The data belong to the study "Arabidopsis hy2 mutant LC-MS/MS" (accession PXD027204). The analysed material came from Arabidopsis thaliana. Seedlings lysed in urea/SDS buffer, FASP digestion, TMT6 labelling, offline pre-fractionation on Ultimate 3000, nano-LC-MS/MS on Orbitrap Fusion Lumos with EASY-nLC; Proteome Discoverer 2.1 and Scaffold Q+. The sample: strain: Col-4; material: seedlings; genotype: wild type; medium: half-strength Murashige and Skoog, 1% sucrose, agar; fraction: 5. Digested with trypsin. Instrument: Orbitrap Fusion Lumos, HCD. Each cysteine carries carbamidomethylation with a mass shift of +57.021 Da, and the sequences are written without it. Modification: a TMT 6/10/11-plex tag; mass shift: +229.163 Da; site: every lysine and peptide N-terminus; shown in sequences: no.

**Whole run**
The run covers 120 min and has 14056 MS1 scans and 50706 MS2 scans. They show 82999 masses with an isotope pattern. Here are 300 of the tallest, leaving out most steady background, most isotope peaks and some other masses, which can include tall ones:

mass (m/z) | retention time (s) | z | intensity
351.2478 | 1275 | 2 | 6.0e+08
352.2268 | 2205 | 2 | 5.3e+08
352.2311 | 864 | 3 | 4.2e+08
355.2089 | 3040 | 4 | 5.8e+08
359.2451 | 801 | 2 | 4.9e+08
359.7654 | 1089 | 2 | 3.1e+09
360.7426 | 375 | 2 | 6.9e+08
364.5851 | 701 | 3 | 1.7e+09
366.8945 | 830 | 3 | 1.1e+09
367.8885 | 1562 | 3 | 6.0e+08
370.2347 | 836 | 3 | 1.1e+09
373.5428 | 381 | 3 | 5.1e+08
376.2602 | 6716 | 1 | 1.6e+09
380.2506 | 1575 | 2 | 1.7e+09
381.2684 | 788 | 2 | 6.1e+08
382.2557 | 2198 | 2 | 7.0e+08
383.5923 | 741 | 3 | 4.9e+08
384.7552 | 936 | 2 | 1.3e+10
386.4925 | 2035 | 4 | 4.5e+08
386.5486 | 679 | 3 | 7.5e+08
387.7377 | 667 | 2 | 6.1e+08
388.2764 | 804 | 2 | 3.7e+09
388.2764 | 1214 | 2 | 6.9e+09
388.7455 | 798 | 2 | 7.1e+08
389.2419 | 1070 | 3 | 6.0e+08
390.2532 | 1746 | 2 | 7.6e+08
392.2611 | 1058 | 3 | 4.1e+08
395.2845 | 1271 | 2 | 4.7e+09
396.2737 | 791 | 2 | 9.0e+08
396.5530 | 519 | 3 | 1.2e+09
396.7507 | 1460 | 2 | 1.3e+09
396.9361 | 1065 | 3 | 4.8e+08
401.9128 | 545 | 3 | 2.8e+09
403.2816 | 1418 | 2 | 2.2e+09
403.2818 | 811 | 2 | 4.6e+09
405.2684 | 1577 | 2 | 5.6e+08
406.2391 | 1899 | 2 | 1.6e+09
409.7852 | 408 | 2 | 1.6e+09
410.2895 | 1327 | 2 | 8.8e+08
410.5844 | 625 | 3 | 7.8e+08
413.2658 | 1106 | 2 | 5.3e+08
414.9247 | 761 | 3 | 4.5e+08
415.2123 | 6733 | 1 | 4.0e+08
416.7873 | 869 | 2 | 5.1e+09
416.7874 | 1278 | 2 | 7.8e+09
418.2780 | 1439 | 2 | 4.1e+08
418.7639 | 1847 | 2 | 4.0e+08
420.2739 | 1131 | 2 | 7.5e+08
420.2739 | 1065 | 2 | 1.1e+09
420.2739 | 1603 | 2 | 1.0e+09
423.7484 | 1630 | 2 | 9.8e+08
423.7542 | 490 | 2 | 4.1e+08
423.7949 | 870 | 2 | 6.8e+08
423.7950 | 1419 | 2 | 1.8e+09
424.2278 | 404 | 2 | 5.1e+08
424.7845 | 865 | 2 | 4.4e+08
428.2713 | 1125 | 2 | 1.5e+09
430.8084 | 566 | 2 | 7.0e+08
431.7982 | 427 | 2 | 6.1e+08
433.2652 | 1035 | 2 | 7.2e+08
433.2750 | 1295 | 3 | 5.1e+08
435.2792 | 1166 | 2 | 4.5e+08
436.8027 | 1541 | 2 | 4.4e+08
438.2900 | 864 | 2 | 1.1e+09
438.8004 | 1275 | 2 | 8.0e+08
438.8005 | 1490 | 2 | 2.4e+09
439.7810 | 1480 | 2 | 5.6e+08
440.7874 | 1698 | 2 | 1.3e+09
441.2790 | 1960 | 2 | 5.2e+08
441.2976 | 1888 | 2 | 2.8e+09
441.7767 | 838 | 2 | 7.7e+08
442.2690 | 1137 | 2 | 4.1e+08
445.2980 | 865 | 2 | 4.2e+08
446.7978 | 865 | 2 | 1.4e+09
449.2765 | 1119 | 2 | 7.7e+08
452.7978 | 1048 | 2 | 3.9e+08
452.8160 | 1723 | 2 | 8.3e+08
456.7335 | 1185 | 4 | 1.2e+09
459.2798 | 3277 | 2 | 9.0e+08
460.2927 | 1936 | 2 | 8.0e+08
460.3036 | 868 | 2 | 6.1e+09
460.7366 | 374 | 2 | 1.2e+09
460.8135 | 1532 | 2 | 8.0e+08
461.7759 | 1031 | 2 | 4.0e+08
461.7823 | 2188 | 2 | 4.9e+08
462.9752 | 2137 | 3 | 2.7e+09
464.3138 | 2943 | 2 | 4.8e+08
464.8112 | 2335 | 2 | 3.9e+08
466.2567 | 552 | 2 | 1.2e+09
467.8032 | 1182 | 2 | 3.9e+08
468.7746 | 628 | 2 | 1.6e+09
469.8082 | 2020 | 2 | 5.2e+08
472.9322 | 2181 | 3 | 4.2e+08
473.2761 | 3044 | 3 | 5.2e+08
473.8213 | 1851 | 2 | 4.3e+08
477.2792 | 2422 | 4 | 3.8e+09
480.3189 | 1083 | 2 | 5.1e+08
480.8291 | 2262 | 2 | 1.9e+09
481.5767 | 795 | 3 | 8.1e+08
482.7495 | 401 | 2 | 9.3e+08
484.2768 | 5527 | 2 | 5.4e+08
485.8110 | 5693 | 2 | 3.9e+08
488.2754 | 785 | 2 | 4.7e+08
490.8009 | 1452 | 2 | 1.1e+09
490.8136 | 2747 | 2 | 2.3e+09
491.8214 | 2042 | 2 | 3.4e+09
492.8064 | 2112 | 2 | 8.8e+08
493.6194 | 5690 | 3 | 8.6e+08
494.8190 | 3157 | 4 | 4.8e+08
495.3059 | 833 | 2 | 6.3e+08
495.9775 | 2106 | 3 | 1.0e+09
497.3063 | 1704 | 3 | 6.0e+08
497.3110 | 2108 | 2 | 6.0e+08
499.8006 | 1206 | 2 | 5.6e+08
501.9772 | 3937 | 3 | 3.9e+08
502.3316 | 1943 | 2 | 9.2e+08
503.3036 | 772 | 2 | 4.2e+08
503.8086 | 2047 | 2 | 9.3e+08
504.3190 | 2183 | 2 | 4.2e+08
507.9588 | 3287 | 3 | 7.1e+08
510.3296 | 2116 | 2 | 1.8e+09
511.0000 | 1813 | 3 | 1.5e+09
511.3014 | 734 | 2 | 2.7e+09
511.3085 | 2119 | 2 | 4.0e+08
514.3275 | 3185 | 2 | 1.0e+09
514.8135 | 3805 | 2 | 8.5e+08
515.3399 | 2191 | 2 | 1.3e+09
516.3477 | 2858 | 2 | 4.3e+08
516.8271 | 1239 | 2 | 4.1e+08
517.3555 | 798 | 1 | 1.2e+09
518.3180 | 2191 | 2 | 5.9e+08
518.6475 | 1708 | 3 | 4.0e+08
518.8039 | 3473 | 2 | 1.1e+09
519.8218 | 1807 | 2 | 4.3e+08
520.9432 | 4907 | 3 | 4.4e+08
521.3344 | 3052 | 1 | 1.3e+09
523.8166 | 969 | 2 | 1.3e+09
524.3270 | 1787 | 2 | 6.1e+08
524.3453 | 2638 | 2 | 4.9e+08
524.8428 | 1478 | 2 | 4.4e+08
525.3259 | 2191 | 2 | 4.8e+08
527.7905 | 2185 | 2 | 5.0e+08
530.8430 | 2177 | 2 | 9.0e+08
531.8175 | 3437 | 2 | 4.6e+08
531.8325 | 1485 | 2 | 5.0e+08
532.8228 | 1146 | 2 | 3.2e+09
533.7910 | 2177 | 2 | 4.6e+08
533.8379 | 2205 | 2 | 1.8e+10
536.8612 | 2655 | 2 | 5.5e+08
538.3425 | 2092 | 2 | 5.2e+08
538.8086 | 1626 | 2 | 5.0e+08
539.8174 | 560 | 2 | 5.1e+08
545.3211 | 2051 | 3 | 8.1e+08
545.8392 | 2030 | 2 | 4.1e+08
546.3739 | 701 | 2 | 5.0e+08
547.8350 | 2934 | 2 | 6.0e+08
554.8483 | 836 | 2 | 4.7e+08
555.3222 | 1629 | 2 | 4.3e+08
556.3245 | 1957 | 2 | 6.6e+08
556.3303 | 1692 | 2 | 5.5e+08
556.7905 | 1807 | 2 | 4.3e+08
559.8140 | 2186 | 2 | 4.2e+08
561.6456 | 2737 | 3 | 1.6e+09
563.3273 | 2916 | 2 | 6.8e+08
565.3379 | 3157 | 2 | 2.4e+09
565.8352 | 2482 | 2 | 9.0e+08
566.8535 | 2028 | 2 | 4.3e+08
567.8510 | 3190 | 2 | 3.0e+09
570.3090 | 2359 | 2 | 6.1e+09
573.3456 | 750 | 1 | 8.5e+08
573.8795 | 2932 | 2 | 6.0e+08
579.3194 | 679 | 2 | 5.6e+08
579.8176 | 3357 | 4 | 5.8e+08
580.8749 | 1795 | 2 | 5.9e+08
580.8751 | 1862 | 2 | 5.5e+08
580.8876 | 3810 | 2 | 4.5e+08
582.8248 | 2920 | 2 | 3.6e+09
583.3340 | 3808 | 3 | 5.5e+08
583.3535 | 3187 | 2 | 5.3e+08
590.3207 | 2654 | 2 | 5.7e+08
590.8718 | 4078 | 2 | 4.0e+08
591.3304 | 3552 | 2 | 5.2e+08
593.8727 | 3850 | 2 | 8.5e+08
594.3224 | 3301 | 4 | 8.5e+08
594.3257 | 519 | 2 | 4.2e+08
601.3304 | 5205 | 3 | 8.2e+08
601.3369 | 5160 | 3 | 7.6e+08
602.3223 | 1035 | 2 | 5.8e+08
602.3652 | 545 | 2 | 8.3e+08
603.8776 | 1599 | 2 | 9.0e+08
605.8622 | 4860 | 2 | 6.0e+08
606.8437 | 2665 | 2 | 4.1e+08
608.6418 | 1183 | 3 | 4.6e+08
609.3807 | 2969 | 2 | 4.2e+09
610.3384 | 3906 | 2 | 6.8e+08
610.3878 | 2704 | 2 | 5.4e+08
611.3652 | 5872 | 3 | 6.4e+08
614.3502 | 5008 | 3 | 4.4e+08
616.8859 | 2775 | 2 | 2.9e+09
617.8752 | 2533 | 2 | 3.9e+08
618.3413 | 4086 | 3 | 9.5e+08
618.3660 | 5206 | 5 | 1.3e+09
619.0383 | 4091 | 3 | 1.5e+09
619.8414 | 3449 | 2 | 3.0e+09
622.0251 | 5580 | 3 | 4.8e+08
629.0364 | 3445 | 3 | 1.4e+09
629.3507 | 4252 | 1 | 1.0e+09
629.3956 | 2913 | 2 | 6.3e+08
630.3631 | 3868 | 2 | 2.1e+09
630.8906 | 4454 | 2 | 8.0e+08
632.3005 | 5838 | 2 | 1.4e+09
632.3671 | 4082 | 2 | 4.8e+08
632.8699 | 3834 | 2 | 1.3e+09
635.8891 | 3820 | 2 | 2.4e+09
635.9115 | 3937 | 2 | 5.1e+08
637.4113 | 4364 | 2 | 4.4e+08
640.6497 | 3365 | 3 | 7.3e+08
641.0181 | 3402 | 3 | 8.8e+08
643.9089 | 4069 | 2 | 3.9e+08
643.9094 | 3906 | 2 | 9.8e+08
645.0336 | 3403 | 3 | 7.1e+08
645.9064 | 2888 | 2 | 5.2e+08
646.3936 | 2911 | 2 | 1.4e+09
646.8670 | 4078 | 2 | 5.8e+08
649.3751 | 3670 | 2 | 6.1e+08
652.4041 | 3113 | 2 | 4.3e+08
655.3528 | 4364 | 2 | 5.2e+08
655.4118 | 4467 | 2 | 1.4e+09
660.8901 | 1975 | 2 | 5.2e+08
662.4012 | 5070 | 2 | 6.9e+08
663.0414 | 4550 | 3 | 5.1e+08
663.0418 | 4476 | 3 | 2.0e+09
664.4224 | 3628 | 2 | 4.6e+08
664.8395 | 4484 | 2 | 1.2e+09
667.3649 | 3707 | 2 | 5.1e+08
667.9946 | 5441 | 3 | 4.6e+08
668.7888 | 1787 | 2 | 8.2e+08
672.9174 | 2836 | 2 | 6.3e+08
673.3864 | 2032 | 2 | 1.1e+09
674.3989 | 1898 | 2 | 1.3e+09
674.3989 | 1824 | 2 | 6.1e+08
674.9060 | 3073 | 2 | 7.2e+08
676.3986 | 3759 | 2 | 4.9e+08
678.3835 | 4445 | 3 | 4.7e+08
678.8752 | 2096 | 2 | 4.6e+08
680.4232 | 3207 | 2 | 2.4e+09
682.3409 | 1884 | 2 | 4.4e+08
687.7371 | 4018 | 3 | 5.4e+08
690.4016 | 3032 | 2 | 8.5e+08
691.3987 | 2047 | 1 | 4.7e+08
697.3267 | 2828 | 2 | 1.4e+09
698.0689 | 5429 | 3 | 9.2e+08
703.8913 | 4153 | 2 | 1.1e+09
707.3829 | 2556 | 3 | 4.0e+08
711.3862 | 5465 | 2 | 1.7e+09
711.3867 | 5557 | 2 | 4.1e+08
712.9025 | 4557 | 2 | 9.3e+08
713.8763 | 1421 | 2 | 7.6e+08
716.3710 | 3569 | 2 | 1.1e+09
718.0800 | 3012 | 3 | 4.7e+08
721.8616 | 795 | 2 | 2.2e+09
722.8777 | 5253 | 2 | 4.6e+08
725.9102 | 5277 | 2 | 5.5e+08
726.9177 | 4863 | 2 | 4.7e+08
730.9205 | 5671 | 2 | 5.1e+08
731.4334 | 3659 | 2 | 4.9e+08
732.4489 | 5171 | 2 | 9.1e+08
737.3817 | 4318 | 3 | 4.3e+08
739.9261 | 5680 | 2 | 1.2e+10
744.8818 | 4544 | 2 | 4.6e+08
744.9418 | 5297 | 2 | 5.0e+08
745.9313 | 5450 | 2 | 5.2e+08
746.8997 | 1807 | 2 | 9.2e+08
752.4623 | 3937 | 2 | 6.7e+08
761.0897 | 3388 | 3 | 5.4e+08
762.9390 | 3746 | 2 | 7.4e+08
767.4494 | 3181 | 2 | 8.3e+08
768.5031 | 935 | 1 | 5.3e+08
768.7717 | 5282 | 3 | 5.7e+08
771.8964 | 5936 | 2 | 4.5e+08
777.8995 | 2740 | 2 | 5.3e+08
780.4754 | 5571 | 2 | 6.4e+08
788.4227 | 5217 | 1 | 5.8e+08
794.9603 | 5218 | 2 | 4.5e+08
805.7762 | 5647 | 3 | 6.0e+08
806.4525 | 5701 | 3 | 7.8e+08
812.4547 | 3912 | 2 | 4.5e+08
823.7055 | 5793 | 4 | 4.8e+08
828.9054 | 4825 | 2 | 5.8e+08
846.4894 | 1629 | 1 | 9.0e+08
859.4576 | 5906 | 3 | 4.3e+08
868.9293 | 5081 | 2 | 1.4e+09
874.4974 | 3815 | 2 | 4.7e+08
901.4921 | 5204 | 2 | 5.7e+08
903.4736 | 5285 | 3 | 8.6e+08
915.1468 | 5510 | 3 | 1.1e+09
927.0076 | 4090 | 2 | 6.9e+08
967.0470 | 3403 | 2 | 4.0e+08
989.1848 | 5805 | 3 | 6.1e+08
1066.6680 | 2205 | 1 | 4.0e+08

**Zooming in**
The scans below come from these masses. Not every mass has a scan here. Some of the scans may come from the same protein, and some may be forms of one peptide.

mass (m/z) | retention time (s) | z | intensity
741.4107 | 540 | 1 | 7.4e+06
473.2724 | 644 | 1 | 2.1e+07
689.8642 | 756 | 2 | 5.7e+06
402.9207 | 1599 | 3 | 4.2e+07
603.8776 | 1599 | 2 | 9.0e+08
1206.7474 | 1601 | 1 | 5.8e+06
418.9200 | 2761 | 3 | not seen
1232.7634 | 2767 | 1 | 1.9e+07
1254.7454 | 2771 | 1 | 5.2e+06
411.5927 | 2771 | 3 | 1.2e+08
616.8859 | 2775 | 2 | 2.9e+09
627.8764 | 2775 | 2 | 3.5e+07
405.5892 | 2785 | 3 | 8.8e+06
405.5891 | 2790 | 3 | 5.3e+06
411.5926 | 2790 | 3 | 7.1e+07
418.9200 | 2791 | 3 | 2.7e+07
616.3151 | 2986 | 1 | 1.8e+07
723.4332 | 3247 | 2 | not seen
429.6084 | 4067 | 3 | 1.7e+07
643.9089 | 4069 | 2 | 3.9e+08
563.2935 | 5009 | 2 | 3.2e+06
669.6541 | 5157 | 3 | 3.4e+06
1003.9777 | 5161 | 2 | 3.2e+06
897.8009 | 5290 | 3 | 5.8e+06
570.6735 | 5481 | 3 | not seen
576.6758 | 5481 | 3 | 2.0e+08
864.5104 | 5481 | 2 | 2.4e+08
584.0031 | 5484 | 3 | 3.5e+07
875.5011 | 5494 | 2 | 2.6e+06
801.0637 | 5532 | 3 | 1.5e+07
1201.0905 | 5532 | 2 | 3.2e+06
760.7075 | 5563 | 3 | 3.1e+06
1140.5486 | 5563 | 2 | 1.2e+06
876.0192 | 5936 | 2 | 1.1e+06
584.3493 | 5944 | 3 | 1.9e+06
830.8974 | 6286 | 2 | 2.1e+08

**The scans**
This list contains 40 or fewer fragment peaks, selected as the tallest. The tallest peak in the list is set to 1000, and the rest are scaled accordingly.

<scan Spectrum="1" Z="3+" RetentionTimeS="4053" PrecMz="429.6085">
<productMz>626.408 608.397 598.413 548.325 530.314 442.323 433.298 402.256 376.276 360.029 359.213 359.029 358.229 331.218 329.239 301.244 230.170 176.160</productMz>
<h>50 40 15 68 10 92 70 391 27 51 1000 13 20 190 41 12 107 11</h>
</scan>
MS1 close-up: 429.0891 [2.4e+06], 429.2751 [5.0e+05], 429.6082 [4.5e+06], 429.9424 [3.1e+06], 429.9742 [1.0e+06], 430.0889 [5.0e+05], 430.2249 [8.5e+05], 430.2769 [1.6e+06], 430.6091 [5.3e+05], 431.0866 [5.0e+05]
Annotation: 376.276 y1, 433.298 y2, 548.325 y3, 329.239 b1, 442.323 b2, 626.408 b4, 530.314 y3-H2O, 608.397 b4-H2O, 301.244 a1, 598.413 a4, 230.170 whole tag
Suggested sequence: VLPSLN[Deamidated]GK, probability 0.99
From: Glyceraldehyde-3-phosphate dehydrogenase GAPC2, cytosolic (GAPC2, Q9FX54)

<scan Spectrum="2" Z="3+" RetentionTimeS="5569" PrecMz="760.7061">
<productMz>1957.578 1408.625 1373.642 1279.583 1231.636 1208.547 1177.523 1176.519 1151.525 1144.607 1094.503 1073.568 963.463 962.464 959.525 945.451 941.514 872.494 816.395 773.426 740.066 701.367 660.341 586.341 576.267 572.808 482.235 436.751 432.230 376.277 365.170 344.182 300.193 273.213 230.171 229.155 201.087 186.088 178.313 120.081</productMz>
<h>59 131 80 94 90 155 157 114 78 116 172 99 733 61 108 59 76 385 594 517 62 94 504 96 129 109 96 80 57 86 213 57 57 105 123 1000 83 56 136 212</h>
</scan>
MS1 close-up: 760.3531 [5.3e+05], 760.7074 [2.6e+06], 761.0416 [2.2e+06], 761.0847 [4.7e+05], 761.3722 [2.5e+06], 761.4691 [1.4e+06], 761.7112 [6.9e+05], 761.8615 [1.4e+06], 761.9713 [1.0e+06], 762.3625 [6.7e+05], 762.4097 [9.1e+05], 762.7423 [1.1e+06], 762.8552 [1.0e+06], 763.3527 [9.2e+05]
Annotation: 229.155 y2, 300.193 y3, 1408.625 y13, 432.230 b2, 660.341 b4, 773.426 b5, 872.494 b6, 959.525 b7, 1073.568 b8, 1144.607 b9, 1231.636 b10, 941.514 b7-H2O, 186.088 NA internal, 230.171 whole tag
Suggested sequence: SDLDIVSNASCTTNCLAPL, probability 0.99
From: Glyceraldehyde-3-phosphate dehydrogenase GAPC2, cytosolic (GAPC2, Q9FX54) (or a close relative)

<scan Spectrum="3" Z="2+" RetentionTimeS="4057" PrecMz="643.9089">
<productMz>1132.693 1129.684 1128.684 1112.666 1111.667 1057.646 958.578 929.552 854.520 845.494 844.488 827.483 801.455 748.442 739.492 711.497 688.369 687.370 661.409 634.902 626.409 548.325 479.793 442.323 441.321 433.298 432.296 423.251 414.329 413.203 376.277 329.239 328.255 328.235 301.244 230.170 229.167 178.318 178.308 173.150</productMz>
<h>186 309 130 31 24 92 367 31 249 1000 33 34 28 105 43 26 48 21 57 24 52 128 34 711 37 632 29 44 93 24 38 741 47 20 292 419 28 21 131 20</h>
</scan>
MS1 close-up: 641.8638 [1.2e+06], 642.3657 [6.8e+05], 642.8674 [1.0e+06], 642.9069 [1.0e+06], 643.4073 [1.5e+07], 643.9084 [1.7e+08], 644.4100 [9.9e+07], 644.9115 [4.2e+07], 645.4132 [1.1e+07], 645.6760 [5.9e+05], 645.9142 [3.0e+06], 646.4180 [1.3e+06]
The same neutral mass as scan 1, in a different charge state and at about the same time. Shared peaks include that scan's b1, b2, b4, y1, y2 and y3.
Annotation: 376.277 y1, 433.298 y2, 548.325 y3, 661.409 y4, 748.442 y5, 845.494 y6, 423.251 y6^2, 958.578 y7, 479.793 y7^2, 329.239 b1, 442.323 b2, 626.409 b4, 739.492 b5, 854.520 b6, 827.483 y6-H2O, 301.244 a1, 414.329 a2, 711.497 a5, 634.902 prec-H2O^2, 413.203 PSLN[Deamidated] internal, 230.170 whole tag
Suggested sequence: VLPSLN[Deamidated]GK, probability 0.99
From: Glyceraldehyde-3-phosphate dehydrogenase GAPC2, cytosolic (GAPC2, Q9FX54)

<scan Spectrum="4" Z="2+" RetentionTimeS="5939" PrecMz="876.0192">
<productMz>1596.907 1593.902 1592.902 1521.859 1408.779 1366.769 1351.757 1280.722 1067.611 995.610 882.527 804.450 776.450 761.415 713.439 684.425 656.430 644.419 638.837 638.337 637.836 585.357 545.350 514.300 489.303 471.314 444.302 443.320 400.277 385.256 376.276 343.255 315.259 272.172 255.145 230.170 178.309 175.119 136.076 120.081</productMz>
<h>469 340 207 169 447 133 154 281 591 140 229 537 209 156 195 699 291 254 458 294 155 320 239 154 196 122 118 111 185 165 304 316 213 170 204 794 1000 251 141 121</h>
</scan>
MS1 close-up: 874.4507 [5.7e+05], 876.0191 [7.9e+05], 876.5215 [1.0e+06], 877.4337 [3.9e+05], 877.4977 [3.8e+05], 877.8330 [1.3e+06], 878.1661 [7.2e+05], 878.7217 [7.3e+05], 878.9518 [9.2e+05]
Annotation: 175.119 y1, 272.172 y2, 385.256 y3, 514.300 y4, 1067.611 y9, 1280.722 y12, 1351.757 y13, 1408.779 y14, 343.255 b1, 400.277 b2, 471.314 b3, 585.357 b5, 684.425 b6, 882.527 b8, 995.610 b9, 1366.769 b12, 255.145 y2-NH3, 315.259 a1, 443.320 a3, 656.430 a6, 230.170 whole tag
Suggested sequence: LGAGGVPTILEELPR, probability 0.99
From: hypothetical protein (At4g36500, A0A654FW52)

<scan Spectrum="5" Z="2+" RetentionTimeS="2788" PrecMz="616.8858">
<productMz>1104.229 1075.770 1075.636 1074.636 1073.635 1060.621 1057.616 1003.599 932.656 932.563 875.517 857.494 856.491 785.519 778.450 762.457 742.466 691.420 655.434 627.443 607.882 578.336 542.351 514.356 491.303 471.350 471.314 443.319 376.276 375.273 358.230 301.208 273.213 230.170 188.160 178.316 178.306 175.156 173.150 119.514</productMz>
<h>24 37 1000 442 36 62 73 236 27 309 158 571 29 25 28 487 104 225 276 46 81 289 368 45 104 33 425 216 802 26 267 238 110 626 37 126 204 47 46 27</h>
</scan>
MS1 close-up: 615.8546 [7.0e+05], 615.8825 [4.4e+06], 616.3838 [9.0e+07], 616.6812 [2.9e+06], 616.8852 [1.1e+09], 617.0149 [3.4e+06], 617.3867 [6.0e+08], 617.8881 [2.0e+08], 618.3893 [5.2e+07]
Annotation: 376.276 y1, 491.303 y2, 578.336 y3, 691.420 y4, 762.457 y5, 932.563 y7, 301.208 b1, 358.230 b2, 471.314 b3, 542.351 b4, 655.434 b5, 742.466 b6, 857.494 b7, 273.213 a1, 443.319 a3, 514.356 a4, 627.443 a5, 607.882 prec-H2O^2, 230.170 whole tag
Suggested sequence: AGIALSDK, probability 0.99
From: Glyceraldehyde-3-phosphate dehydrogenase GAPC2, cytosolic (GAPC2, Q9FX54) (or a close relative)

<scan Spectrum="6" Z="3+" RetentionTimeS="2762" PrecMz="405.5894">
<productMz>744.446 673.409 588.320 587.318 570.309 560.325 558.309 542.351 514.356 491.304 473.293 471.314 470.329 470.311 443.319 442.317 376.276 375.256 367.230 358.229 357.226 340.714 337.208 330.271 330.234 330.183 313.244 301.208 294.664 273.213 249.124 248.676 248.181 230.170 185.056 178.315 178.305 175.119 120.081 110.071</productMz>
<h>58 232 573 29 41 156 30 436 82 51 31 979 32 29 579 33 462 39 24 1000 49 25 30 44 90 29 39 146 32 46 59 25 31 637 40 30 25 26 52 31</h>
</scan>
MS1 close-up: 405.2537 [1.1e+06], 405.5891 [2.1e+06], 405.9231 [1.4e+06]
Against scan 5, the neutral mass is about 18.01 Da lighter. Shared peaks include that scan's b1, b2, b3, b4, y1 and y2. Shifted by that mass: that scan's y3 to 560.325, y4 to 673.409, y5 to 744.446.
Annotation: 376.276 y1, 491.304 y2, 560.325 y3, 673.409 y4, 337.208 y4^2, 744.446 y5, 301.208 b1, 358.229 b2, 471.314 b3, 542.351 b4, 473.293 y2-H2O, 273.213 a1, 330.234 a2, 443.319 a3, 514.356 a4, 185.056 S[Dehydrated]D internal, 230.170 whole tag
Suggested sequence: AGIALS[Dehydrated]DK, probability 0.80 or AGIALSD[Dehydrated]K, probability 0.05
From: Glyceraldehyde-3-phosphate dehydrogenase GAPC2, cytosolic (GAPC2, Q9FX54) (or a close relative)

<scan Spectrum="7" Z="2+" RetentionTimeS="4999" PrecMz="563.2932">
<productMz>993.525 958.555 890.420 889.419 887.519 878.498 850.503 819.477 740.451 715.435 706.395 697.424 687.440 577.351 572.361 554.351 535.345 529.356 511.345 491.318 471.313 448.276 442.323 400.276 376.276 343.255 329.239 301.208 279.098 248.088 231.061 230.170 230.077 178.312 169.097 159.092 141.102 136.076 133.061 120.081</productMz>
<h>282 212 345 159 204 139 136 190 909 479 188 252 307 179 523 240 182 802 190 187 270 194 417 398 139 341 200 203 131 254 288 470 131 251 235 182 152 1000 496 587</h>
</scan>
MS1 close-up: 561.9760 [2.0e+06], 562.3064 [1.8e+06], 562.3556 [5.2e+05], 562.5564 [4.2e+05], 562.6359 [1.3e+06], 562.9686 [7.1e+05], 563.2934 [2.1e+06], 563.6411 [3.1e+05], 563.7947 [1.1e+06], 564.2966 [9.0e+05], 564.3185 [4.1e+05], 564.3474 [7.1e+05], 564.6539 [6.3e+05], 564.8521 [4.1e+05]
Annotation: 133.061 y1, 248.088 y2, 343.255 b1, 442.323 b2, 529.356 b3, 715.435 b4, 878.498 b5, 993.525 b6, 230.077 y2-H2O, 231.061 y2-NH3, 511.345 b3-H2O, 697.424 b4-H2O, 687.440 a4, 850.503 a5, 279.098 YD internal, 136.076 Imm-Y, 159.092 Imm-W, 230.170 whole tag
Suggested sequence: LVSWYDN, probability 0.99
From: Glyceraldehyde-3-phosphate dehydrogenase GAPC2, cytosolic (GAPC2, Q9FX54) (or a close relative)

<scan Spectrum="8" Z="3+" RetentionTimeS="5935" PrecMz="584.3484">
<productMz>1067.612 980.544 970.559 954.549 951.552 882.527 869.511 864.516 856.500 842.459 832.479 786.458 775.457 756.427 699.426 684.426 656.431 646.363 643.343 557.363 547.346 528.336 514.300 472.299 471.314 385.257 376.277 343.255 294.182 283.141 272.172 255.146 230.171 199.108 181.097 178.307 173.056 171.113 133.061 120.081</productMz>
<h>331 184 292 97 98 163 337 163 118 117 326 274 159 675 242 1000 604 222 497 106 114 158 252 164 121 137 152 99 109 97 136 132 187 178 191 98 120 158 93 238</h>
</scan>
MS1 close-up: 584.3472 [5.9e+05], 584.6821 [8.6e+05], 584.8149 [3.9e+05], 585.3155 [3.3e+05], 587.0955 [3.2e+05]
The same neutral mass as scan 4, at another charge and at about the same time. Recurring here: that scan's b1, b3, b6, b8, y2, y3, y4 and y9.
Annotation: 272.172 y2, 385.257 y3, 514.300 y4, 643.343 y5, 756.427 y6, 869.511 y7, 970.559 y8, 1067.612 y9, 343.255 b1, 471.314 b3, 528.336 b4, 684.426 b6, 882.527 b8, 255.146 y2-NH3, 864.516 b8-H2O, 656.431 a6, 171.113 PT-CO internal, 181.097 PT-H2O internal, 199.108 PT internal, 230.171 whole tag
Suggested sequence: LGAGGVPTILEELPR, probability 0.99
From: hypothetical protein (At4g36500, A0A654FW52)

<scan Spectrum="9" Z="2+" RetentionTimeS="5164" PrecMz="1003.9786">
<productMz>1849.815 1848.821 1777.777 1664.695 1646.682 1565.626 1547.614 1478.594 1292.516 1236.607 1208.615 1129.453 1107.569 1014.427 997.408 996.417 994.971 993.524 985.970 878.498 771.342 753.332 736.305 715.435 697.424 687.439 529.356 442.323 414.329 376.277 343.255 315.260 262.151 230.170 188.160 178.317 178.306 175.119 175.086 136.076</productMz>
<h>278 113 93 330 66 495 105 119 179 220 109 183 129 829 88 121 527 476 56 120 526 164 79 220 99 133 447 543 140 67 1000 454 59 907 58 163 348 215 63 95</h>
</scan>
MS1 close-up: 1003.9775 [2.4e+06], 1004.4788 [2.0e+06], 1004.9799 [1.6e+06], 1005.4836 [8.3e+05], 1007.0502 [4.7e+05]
Relative to scan 7, the neutral mass is about 881.37 Da heavier. Shared peaks include scan 7's b1, b2, b3, b4, b5 and b6. Shifted by that mass: scan 7's y1 to 1014.427 (y8 here), y2 to 1129.453 (y9 here).
Annotation: 175.119 y1, 262.151 y2, 771.342 y6, 1014.427 y8, 1129.453 y9, 1292.516 y10, 1478.594 y11, 1565.626 y12, 1664.695 y13, 343.255 b1, 442.323 b2, 529.356 b3, 715.435 b4, 878.498 b5, 993.524 b6, 1107.569 b7, 1236.607 b8, 753.332 y6-H2O, 996.417 y8-H2O, 997.408 y8-NH3, 1547.614 y12-H2O, 1646.682 y13-H2O, 697.424 b4-H2O, 315.260 a1, 414.329 a2, 687.439 a4, 1208.615 a8, 994.971 prec-H2O^2, 136.076 Imm-Y, 230.170 whole tag
Suggested sequence: LVSWYDNEW[Oxidation]GYSSR, probability 0.70
From: Glyceraldehyde-3-phosphate dehydrogenase GAPC2, cytosolic (GAPC2, Q9FX54) (or a close relative), if the peptide is right

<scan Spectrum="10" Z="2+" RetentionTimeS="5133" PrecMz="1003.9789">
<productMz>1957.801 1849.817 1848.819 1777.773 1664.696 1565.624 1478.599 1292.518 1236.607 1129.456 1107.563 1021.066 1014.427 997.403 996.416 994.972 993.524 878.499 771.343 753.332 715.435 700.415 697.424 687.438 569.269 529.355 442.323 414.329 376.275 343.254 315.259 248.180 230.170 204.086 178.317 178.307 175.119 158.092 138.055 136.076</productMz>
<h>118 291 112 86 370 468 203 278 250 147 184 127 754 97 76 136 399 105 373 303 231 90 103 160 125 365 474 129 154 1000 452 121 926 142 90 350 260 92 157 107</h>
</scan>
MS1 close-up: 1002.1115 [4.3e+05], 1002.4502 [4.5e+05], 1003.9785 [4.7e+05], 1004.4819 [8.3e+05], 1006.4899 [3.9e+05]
Relative to scan 7, the neutral mass is about 881.37 Da heavier. Shared peaks include scan 7's b1, b2, b3, b4, b5 and b6. Shifted by that mass: that scan's y1 to 1014.427 (y8 here), y2 to 1129.456 (y9 here).
Annotation: 175.119 y1, 569.269 y5, 771.343 y6, 1014.427 y8, 1129.456 y9, 1292.518 y10, 1478.599 y11, 1565.624 y12, 1664.696 y13, 343.254 b1, 442.323 b2, 529.355 b3, 715.435 b4, 878.499 b5, 993.524 b6, 1107.563 b7, 1236.607 b8, 158.092 y1-NH3, 753.332 y6-H2O, 996.416 y8-H2O, 997.403 y8-NH3, 697.424 b4-H2O, 315.259 a1, 414.329 a2, 687.438 a4, 994.972 prec-H2O^2, 136.076 Imm-Y, 230.170 whole tag
Suggested sequence: LVSWYDNEW[Oxidation]GYSSR, probability 0.90
From: Glyceraldehyde-3-phosphate dehydrogenase GAPC2, cytosolic (GAPC2, Q9FX54) (or a close relative)

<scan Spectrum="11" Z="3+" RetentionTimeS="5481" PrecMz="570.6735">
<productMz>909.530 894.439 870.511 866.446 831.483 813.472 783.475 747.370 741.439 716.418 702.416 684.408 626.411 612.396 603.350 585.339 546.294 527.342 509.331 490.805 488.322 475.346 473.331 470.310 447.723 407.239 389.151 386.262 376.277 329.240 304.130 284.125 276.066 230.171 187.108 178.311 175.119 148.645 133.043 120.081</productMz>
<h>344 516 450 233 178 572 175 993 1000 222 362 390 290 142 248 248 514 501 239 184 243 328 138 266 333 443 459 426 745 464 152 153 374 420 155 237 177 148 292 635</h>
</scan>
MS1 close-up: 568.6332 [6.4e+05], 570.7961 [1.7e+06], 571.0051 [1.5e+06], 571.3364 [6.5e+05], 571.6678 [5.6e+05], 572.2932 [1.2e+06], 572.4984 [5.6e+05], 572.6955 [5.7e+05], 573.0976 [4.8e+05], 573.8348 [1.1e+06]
Annotation: no ion series assigned
Suggested sequence: no peptide assigned

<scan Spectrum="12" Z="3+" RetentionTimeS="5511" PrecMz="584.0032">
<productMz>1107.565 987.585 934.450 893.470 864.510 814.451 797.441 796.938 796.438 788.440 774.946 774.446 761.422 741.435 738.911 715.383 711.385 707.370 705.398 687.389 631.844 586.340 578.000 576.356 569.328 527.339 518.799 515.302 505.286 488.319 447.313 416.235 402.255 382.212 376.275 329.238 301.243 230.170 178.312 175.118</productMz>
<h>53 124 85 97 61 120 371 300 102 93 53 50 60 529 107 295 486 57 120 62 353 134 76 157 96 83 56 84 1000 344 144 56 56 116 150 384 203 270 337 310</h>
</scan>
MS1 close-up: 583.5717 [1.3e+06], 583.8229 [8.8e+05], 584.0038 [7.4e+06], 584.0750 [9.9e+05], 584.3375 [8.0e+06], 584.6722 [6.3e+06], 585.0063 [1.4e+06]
Annotation: 175.118 y1, 488.319 y4, 987.585 y9, 711.385 y13^2, 329.238 b1, 527.339 b3, 1107.565 y10-NH3, 301.243 a1, 578.000 prec-H2O^3, 230.170 whole tag
Suggested sequence: VPTVDVSVVDLTVR with a sodium ion in place of a proton (+21.982 Da) (unlocalised), probability 0.40
From: Glyceraldehyde-3-phosphate dehydrogenase GAPC2, cytosolic (GAPC2, Q9FX54) (or a close relative), if the peptide is right

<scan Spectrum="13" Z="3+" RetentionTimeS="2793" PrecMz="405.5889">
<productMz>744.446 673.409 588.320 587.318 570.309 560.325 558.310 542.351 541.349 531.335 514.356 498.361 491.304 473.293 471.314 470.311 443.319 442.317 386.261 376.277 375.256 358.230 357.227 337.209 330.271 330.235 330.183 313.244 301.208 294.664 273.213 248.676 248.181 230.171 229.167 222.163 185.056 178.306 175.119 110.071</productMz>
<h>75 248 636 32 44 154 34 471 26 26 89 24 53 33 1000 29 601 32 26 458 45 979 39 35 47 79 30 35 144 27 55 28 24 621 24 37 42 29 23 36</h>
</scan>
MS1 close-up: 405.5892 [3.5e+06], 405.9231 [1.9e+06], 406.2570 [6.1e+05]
Relative to scan 5, the neutral mass is about 18.01 Da lighter. Recurring here: that scan's b1, b2, b3, b4, y1 and y2. Shifted by that mass: scan 5's y3 to 560.325, y4 to 673.409, y5 to 744.446.
Annotation: 376.277 y1, 491.304 y2, 560.325 y3, 673.409 y4, 337.209 y4^2, 744.446 y5, 301.208 b1, 358.230 b2, 471.314 b3, 542.351 b4, 473.293 y2-H2O, 273.213 a1, 330.235 a2, 443.319 a3, 514.356 a4, 185.056 S[Dehydrated]D internal, 230.171 whole tag
Suggested sequence: AGIALS[Dehydrated]DK, probability 0.80 or AGIALSD[Dehydrated]K, probability 0.05
From: Glyceraldehyde-3-phosphate dehydrogenase GAPC2, cytosolic (GAPC2, Q9FX54) (or a close relative)

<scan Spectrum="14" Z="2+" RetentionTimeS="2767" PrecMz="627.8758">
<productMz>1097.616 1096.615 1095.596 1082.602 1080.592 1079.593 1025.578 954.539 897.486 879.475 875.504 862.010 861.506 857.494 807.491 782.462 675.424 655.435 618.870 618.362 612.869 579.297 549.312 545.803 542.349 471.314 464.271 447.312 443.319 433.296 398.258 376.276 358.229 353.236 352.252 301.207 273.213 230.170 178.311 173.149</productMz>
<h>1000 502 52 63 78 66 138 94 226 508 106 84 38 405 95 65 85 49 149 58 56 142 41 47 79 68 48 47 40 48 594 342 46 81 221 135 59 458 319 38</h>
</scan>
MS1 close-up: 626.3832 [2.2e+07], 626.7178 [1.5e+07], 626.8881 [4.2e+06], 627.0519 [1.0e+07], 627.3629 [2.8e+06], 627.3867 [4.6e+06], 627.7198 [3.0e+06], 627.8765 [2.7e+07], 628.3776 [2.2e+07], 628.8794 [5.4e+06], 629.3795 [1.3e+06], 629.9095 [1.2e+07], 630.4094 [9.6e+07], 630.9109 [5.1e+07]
Compared with scan 5, the neutral mass is about 21.98 Da heavier. Recurring here: scan 5's b1, b2, b3, b4, b5 and y1. Moved by the same mass: that scan's b7 to 879.475, y7 to 954.539.
Annotation: 376.276 y1, 954.539 y7, 301.207 b1, 358.229 b2, 471.314 b3, 542.349 b4, 655.435 b5, 879.475 b7, 273.213 a1, 443.319 a3, 618.870 prec-H2O^2, 230.170 whole tag
Suggested sequence: AGIALSDK with a sodium ion in place of a proton (+21.982 Da); the site is not settled, probability 0.90
From: Glyceraldehyde-3-phosphate dehydrogenase GAPC2, cytosolic (GAPC2, Q9FX54) (or a close relative)

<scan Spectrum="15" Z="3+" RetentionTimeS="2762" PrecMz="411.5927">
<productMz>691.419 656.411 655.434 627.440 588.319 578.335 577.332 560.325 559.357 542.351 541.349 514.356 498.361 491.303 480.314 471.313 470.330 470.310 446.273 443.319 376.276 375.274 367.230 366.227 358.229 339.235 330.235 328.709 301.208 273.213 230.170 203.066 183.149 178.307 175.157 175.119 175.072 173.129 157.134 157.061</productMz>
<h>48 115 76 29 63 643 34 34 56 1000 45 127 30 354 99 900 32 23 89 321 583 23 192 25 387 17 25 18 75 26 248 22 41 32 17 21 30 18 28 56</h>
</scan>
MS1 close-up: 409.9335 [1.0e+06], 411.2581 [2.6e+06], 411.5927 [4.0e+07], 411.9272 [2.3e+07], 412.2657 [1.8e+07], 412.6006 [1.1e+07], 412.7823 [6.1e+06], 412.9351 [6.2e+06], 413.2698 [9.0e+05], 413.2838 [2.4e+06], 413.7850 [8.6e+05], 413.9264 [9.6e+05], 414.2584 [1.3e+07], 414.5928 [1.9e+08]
The same neutral mass as scan 5, at another charge and at about the same time. The peaks in common include that scan's b2, b3, b4, b5, y1, y2, y3 and y4.
Annotation: 376.276 y1, 491.303 y2, 578.335 y3, 691.419 y4, 301.208 b1, 358.229 b2, 471.313 b3, 542.351 b4, 655.434 b5, 560.325 y3-H2O, 273.213 a1, 330.235 a2, 443.319 a3, 514.356 a4, 627.440 a5, 175.072 SD-CO internal, 203.066 SD internal, 230.170 whole tag
Suggested sequence: AGIALSDK, probability 0.99
From: Glyceraldehyde-3-phosphate dehydrogenase GAPC2, cytosolic (GAPC2, Q9FX54) (or a close relative)

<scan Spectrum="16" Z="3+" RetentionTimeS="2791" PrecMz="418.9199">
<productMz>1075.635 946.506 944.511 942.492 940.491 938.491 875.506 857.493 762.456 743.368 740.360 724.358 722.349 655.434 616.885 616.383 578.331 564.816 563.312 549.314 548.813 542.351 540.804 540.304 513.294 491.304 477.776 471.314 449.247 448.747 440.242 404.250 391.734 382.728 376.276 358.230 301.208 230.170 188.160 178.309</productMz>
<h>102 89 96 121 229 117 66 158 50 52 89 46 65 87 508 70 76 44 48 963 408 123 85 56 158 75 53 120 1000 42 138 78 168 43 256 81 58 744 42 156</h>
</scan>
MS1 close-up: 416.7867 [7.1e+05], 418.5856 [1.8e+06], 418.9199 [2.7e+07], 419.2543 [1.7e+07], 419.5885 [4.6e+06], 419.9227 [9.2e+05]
Annotation: 376.276 y1, 477.776 y7^2, 301.208 b1, 358.230 b2, 471.314 b3, 542.351 b4, 655.434 b5, 230.170 whole tag
Suggested sequence: AGIALSDK with a sodium ion in place of a proton (+21.982 Da); the site is not settled, probability 0.40
From: Glyceraldehyde-3-phosphate dehydrogenase GAPC2, cytosolic (GAPC2, Q9FX54) (or a close relative), if the peptide is right

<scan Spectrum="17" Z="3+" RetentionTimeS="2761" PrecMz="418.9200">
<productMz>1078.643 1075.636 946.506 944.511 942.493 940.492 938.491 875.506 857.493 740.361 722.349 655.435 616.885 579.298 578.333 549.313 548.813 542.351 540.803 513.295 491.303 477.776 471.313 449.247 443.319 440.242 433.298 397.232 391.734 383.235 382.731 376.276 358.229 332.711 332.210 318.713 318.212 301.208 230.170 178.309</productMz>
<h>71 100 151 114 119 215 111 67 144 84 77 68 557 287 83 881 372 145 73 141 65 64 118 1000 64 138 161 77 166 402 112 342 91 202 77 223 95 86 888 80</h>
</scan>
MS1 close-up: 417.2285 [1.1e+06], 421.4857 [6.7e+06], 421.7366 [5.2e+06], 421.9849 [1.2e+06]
Annotation: 376.276 y1, 477.776 y7^2, 301.208 b1, 358.229 b2, 471.313 b3, 542.351 b4, 655.435 b5, 443.319 a3, 230.170 whole tag
Suggested sequence: AGIALSDK + a sodium ion in place of a proton (+21.982 Da) (site open), probability 0.40
From: Glyceraldehyde-3-phosphate dehydrogenase GAPC2, cytosolic (GAPC2, Q9FX54) (or a close relative), if the peptide is right

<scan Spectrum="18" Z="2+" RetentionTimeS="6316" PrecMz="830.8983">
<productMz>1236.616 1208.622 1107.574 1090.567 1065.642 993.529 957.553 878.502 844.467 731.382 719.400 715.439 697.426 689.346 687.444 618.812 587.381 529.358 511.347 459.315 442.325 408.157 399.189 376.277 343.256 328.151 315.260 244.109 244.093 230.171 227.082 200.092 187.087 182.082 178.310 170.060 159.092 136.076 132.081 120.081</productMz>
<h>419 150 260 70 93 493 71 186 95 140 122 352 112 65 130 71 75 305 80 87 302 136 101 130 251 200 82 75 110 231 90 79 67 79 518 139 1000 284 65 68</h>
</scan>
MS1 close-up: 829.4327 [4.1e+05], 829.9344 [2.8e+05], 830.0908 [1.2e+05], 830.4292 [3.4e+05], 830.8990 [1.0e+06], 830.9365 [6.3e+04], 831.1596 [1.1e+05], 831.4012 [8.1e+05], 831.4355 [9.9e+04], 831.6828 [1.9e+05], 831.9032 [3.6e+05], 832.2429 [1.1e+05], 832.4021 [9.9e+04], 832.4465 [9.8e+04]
Against scan 7, the neutral mass is about 535.21 Da heavier. Recurring here: scan 7's b1, b2, b3, b4, b5 and b6.
Annotation: 182.082 y1, 343.256 b1, 442.325 b2, 529.358 b3, 715.439 b4, 878.502 b5, 993.529 b6, 1107.574 b7, 1236.616 b8, 511.347 b3-H2O, 697.426 b4-H2O, 315.260 a1, 687.444 a4, 1208.622 a8, 244.093 NE internal, 244.109 WG internal, 136.076 Imm-Y, 159.092 Imm-W, 230.171 whole tag
Suggested sequence: LVSWYDNEWGY, probability 0.99
From: Glyceraldehyde-3-phosphate dehydrogenase GAPC2, cytosolic (GAPC2, Q9FX54) (or a close relative)

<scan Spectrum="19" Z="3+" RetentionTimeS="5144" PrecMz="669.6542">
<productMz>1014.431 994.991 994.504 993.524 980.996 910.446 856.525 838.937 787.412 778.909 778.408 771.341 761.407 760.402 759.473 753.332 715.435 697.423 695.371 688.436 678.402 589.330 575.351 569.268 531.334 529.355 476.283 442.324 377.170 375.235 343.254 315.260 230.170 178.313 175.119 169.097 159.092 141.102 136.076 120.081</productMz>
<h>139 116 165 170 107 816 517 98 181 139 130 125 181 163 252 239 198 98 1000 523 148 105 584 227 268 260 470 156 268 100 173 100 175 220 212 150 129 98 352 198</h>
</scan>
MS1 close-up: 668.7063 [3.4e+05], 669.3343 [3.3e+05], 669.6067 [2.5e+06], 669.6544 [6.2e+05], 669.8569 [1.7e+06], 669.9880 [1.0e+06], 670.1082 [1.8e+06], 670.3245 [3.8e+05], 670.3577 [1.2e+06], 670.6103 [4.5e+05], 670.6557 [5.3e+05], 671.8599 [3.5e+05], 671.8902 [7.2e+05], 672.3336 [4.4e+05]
Same neutral mass as scan 10, in a different charge state and at about the same time. Recurring here: scan 10's b2, b3, b4, b6, y1, y5, y6 and y8.
Annotation: 175.119 y1, 569.268 y5, 771.341 y6, 1014.431 y8, 343.254 b1, 442.324 b2, 529.355 b3, 715.435 b4, 993.524 b6, 753.332 y6-H2O, 377.170 y6-H2O^2, 697.423 b4-H2O, 315.260 a1, 136.076 Imm-Y, 159.092 Imm-W, 230.170 whole tag
Suggested sequence: LVSWYDNEW[Oxidation]GYSSR, probability 0.90
From: Glyceraldehyde-3-phosphate dehydrogenase GAPC2, cytosolic (GAPC2, Q9FX54) (or a close relative)

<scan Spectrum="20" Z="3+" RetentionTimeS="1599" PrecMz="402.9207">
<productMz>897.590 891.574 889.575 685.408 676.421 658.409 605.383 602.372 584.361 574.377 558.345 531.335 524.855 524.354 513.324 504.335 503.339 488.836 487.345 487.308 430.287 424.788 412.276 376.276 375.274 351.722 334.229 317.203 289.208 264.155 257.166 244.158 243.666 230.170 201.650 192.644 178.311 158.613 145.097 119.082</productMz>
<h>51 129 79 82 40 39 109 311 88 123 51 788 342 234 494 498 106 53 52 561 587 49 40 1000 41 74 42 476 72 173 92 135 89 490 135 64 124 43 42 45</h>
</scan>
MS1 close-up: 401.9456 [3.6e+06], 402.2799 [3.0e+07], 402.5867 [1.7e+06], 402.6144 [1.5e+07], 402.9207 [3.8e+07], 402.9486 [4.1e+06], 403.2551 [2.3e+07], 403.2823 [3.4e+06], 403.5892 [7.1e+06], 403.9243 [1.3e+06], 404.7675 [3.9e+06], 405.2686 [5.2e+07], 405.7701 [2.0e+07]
Annotation: 376.276 y1, 504.335 y2, 605.383 y3, 676.421 y4, 317.203 b1, 430.287 b2, 531.335 b3, 602.372 b4, 487.308 y2-NH3, 244.158 y2-NH3^2, 658.409 y4-H2O, 412.276 b2-H2O, 513.324 b3-H2O, 584.361 b4-H2O, 685.408 b5-H2O, 289.208 a1, 503.339 a3, 574.377 a4, 230.170 whole tag
Suggested sequence: SITATQK, probability 0.99
From: Glyceraldehyde-3-phosphate dehydrogenase GAPC2, cytosolic (GAPC2, Q9FX54) (or a close relative)

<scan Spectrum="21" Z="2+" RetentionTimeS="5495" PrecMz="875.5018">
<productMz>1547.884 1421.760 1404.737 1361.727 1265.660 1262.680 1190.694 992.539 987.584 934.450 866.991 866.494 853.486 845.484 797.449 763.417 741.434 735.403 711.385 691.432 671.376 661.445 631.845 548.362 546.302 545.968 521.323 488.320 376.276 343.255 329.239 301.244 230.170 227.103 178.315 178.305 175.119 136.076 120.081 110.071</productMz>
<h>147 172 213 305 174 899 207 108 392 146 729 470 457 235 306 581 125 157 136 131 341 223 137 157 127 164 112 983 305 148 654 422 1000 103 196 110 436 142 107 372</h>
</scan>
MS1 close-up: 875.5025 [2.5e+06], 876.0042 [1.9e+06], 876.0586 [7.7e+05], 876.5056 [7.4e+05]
Annotation: 175.119 y1, 488.320 y4, 987.584 y9, 1421.760 y13, 711.385 y13^2, 329.239 b1, 763.417 b5, 1262.680 b10, 1404.737 y13-NH3, 301.244 a1, 866.494 prec-H2O^2, 866.991 prec-NH3^2, 230.170 whole tag
Suggested sequence: VPTVDVSVVDLTVR + a sodium ion in place of a proton (+21.982 Da) (site open), probability 0.40
From: Glyceraldehyde-3-phosphate dehydrogenase GAPC2, cytosolic (GAPC2, Q9FX54) (or a close relative), if the peptide is right

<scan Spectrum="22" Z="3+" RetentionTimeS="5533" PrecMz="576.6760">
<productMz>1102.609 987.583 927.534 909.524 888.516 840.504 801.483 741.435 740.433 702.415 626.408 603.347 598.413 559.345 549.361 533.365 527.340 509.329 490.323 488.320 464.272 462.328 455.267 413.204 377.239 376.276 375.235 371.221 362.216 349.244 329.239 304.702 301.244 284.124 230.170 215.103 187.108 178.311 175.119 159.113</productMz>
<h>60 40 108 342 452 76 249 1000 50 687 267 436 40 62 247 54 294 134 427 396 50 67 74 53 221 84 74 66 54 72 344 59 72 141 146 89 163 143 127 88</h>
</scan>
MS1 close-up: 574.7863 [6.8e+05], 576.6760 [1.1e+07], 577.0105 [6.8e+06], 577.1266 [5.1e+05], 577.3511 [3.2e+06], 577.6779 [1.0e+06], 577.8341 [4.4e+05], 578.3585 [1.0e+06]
Annotation: 175.119 y1, 375.235 y3, 488.320 y4, 603.347 y5, 702.415 y6, 801.483 y7, 888.516 y8, 987.583 y9, 1102.609 y10, 329.239 b1, 527.340 b3, 626.408 b4, 741.435 b5, 840.504 b6, 927.534 b7, 509.329 b3-H2O, 909.524 b7-H2O, 301.244 a1, 598.413 a4, 159.113 VS-CO internal, 187.108 VS internal, 215.103 VD internal, 413.204 PTVD internal, 230.170 whole tag
Suggested sequence: VPTVDVSVVDLTVR, probability 0.99
From: Glyceraldehyde-3-phosphate dehydrogenase GAPC2, cytosolic (GAPC2, Q9FX54) (or a close relative)

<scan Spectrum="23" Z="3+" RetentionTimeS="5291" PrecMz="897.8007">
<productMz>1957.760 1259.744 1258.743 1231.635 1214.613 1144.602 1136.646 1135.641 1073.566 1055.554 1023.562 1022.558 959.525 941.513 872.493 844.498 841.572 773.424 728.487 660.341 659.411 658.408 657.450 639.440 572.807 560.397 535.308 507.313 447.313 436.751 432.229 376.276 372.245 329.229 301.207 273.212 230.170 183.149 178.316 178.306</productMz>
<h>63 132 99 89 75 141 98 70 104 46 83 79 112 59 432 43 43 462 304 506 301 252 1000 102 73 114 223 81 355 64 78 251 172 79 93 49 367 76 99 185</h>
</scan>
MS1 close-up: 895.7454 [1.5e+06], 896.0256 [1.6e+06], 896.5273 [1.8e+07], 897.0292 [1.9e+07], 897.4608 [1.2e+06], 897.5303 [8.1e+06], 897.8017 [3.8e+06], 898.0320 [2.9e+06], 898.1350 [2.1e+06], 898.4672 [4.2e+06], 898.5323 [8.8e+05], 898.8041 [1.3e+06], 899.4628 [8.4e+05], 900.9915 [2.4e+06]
Compared with scan 2, the neutral mass is about 411.28 Da heavier. The peaks in common include scan 2's b2, b4, b5, b6, b7, b8, b9 and b10.
Annotation: 376.276 y1, 447.313 y2, 560.397 y3, 657.450 y4, 329.229 y4^2, 728.487 y5, 841.572 y6, 432.229 b2, 660.341 b4, 773.424 b5, 872.493 b6, 959.525 b7, 1073.566 b8, 1144.602 b9, 1231.635 b10, 639.440 y4-H2O, 941.513 b7-H2O, 1055.554 b8-H2O, 1214.613 b10-NH3, 844.498 a6, 230.170 whole tag
Suggested sequence: SDLDIVSNASCTTN[Ammonia-loss]CLAPLAK, probability 0.70
From: Glyceraldehyde-3-phosphate dehydrogenase GAPC2, cytosolic (GAPC2, Q9FX54) (or a close relative), if the peptide is right

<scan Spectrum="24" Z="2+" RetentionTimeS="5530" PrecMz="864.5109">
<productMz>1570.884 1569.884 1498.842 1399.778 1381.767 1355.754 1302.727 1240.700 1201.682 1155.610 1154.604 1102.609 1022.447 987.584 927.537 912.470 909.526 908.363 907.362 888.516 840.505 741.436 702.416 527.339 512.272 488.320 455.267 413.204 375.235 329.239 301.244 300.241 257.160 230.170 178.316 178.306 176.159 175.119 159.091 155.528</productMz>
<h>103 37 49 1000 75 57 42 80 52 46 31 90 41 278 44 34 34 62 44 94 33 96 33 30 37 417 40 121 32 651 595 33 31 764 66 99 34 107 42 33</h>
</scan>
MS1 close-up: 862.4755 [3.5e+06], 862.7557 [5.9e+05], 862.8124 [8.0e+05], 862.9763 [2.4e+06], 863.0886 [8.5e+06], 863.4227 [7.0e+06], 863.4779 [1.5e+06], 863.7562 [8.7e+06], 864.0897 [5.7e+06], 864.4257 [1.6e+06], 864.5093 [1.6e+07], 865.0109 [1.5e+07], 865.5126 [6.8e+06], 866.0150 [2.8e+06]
Same neutral mass as scan 22, in a different charge state and at about the same time. Shared peaks include scan 22's b7, y1, y3, y4, y6, y8, y9 and y10.
Annotation: 175.119 y1, 375.235 y3, 488.320 y4, 702.416 y6, 888.516 y8, 987.584 y9, 1102.609 y10, 1201.682 y11, 1302.727 y12, 1399.778 y13, 329.239 b1, 527.339 b3, 741.436 b5, 840.505 b6, 927.537 b7, 1240.700 b10, 257.160 y2-NH3, 1381.767 y13-H2O, 909.526 b7-H2O, 301.244 a1, 413.204 PTVD internal, 512.272 PTVDV internal, 230.170 whole tag
Suggested sequence: VPTVDVSVVDLTVR, probability 0.99
From: Glyceraldehyde-3-phosphate dehydrogenase GAPC2, cytosolic (GAPC2, Q9FX54) (or a close relative)

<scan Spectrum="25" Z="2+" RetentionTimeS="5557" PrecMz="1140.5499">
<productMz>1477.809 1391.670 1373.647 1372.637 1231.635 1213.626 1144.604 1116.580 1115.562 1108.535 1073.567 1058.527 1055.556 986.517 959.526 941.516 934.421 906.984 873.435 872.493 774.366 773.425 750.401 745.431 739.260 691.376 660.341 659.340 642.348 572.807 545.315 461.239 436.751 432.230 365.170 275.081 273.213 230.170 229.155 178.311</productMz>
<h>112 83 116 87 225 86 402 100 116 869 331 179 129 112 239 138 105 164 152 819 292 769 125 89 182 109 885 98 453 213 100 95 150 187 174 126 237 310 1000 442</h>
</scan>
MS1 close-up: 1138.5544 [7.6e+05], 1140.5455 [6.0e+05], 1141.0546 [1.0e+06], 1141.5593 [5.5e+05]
Same neutral mass as scan 2, at another charge and at about the same time. Recurring here: scan 2's b4, b5, b6, b7, b8, b9, b10 and y2.
Annotation: 229.155 y2, 432.230 b2, 545.315 b3, 660.341 b4, 773.425 b5, 872.493 b6, 959.526 b7, 1073.567 b8, 1144.604 b9, 1231.635 b10, 1391.670 b11, 941.516 b7-H2O, 1055.556 b8-H2O, 1213.626 b10-H2O, 1373.647 b11-H2O, 745.431 a5, 275.081 NC internal, 230.170 whole tag
Suggested sequence: SDLDIVSNASCTTNCLAPL, probability 0.90
From: Glyceraldehyde-3-phosphate dehydrogenase GAPC2, cytosolic (GAPC2, Q9FX54) (or a close relative)

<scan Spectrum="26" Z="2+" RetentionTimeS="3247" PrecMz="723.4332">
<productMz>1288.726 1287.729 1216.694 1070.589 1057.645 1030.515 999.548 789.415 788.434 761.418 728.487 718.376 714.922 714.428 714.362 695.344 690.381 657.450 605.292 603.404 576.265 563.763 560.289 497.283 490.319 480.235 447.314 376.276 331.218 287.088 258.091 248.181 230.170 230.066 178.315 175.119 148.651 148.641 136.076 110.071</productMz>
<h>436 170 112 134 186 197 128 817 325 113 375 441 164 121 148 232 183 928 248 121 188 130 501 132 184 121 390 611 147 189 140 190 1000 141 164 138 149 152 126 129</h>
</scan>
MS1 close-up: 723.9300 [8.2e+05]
Annotation: 376.276 y1, 447.314 y2, 657.450 y4, 728.487 y5, 331.218 b1, 605.292 b3, 718.376 b4, 789.415 b5, 999.548 b7, 1070.589 b8, 690.381 a4, 761.418 a5, 714.428 prec-H2O^2, 714.922 prec-NH3^2, 230.170 whole tag
Suggested sequence: TNCLAPLAK, probability 0.99
From: Glyceraldehyde-3-phosphate dehydrogenase GAPC2, cytosolic (GAPC2, Q9FX54) (or a close relative)

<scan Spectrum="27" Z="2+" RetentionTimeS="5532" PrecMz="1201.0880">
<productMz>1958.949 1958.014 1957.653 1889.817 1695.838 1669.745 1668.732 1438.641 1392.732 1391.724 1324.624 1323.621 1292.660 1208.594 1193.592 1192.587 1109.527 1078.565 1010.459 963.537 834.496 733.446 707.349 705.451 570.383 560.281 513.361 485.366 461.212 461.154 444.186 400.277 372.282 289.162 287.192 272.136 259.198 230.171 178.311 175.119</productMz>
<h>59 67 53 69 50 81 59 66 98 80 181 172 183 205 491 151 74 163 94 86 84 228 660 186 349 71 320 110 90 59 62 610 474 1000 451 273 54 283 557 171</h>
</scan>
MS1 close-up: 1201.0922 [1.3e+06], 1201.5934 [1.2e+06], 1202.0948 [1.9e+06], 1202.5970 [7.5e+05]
Annotation: 175.119 y1, 289.162 y2, 461.212 y4, 560.281 y5, 707.349 y6, 1010.459 y9, 1109.527 y10, 1208.594 y11, 1323.621 y12, 1438.641 y13, 1668.732 y15, 287.192 b1, 400.277 b2, 513.361 b3, 570.383 b4, 733.446 b5, 834.496 b6, 963.537 b7, 1078.565 b8, 1193.592 b9, 1292.660 b10, 1391.724 b11, 272.136 y2-NH3, 444.186 y4-NH3, 259.198 a1, 372.282 a2, 485.366 a3, 705.451 a5, 1192.587 prec-NH3^2, 461.154 TEDD internal, 230.171 whole tag, 1324.624 y12+i, 1392.732 b11+i, 1669.745 y15+i
Suggested sequence: GILGYTEDDVVSTDFVGDNR, probability 0.99
From: Glyceraldehyde-3-phosphate dehydrogenase GAPC2, cytosolic (GAPC2, Q9FX54) (or a close relative)

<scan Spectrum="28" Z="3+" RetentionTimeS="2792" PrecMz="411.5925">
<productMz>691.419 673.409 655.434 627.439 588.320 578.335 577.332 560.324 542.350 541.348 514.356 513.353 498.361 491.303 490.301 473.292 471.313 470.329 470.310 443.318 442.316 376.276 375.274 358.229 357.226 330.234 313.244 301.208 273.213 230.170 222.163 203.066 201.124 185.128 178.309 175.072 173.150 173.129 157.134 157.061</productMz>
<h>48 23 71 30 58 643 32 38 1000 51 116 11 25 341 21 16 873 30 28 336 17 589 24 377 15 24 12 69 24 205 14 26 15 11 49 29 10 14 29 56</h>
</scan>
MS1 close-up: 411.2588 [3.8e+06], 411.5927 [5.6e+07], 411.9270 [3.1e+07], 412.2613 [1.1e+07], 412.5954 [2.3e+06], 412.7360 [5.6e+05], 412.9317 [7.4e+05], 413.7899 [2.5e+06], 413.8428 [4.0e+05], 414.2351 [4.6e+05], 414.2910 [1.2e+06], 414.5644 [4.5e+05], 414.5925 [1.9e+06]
Same precursor as scan 15. Recurring here: that scan's b2, b3, b4, b5, y1, y2, y3 and y4.
Annotation: 376.276 y1, 491.303 y2, 578.335 y3, 691.419 y4, 301.208 b1, 358.229 b2, 471.313 b3, 542.350 b4, 655.434 b5, 473.292 y2-H2O, 560.324 y3-H2O, 673.409 y4-H2O, 273.213 a1, 330.234 a2, 443.318 a3, 514.356 a4, 627.439 a5, 157.134 IA-CO internal, 173.129 LS-CO internal, 175.072 SD-CO internal, 185.128 IA internal, 201.124 LS internal, 203.066 SD internal, 230.170 whole tag
Suggested sequence: AGIALSDK, probability 0.99
From: Glyceraldehyde-3-phosphate dehydrogenase GAPC2, cytosolic (GAPC2, Q9FX54) (or a close relative)

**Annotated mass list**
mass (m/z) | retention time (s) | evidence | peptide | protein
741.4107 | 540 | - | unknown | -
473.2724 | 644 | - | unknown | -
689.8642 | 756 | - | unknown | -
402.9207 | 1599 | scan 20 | SITATQK | GAPC2 (or a close relative)
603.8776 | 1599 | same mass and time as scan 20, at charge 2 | SITATQK | GAPC2 (or a close relative)
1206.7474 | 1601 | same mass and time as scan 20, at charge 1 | SITATQK | GAPC2 (or a close relative)
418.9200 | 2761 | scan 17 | AGIALSDK + a sodium ion in place of a proton (+21.982 Da) (site open) (only a guess) | GAPC2 (or a close relative), if the peptide is right
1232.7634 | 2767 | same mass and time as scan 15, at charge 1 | AGIALSDK | GAPC2 (or a close relative)
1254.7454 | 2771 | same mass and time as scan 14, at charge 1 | AGIALSDK, carrying a sodium ion in place of a proton (+21.982 Da) at an undetermined site | GAPC2 (or a close relative)
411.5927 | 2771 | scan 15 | AGIALSDK | GAPC2 (or a close relative)
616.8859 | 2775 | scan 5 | AGIALSDK | GAPC2 (or a close relative)
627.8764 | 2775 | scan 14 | AGIALSDK plus a sodium ion in place of a proton (+21.982 Da), site not determined | GAPC2 (or a close relative)
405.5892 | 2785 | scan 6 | AGIALS[Dehydrated]DK (site uncertain) | GAPC2 (or a close relative)
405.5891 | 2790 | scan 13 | AGIALS[Dehydrated]DK (site uncertain) | GAPC2 (or a close relative)
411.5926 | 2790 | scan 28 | AGIALSDK | GAPC2 (or a close relative)
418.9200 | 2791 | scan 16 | AGIALSDK with a sodium ion in place of a proton (+21.982 Da) (unlocalised) (only a guess) | GAPC2 (or a close relative), if the peptide is right
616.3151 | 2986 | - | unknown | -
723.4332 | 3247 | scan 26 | TNCLAPLAK | GAPC2 (or a close relative)
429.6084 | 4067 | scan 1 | VLPSLN[Deamidated]GK | GAPC2
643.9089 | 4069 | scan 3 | VLPSLN[Deamidated]GK | GAPC2
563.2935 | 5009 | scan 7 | LVSWYDN | GAPC2 (or a close relative)
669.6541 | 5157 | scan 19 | LVSWYDNEW[Oxidation]GYSSR | GAPC2 (or a close relative)
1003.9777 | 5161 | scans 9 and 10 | LVSWYDNEW[Oxidation]GYSSR | GAPC2 (or a close relative)
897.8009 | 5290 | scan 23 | SDLDIVSNASCTTN[Ammonia-loss]CLAPLAK (uncertain) | GAPC2 (or a close relative), if the peptide is right
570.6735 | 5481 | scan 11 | unknown | -
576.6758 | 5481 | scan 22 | VPTVDVSVVDLTVR | GAPC2 (or a close relative)
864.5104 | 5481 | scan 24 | VPTVDVSVVDLTVR | GAPC2 (or a close relative)
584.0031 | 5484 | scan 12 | VPTVDVSVVDLTVR plus a sodium ion in place of a proton (+21.982 Da), site not determined (only a guess) | GAPC2 (or a close relative), if the peptide is right
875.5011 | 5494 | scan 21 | VPTVDVSVVDLTVR and a sodium ion in place of a proton (+21.982 Da), position not fixed by the fragments (only a guess) | GAPC2 (or a close relative), if the peptide is right
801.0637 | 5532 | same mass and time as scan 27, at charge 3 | GILGYTEDDVVSTDFVGDNR | GAPC2 (or a close relative)
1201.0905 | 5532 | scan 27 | GILGYTEDDVVSTDFVGDNR | GAPC2 (or a close relative)
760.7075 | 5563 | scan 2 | SDLDIVSNASCTTNCLAPL | GAPC2 (or a close relative)
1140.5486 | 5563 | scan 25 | SDLDIVSNASCTTNCLAPL | GAPC2 (or a close relative)
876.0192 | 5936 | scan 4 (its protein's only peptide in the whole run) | LGAGGVPTILEELPR | hypothetical protein (A0A654FW52) (rests on one peptide)
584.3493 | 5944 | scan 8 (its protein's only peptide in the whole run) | LGAGGVPTILEELPR | hypothetical protein (A0A654FW52) (rests on one peptide)
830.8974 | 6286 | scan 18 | LVSWYDNEWGY | GAPC2 (or a close relative)

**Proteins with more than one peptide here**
- Scans 1, 2, 3, 5, 6, 7, 10, 13, 14, 15, 18, 19, 20, 22, 24, 25, 26, 27 and 28: 10 peptides of Glyceraldehyde-3-phosphate dehydrogenase GAPC2, cytosolic (GAPC2, Q9FX54). These scans cover residues 146-166, 184-190, 224-231, 239-252, 276-295, 303-310 and 314-327 of its 338 residues. 9 of the peptides could also come from a close relative. Scans 9, 12, 16, 17, 21 and 23 may belong here too.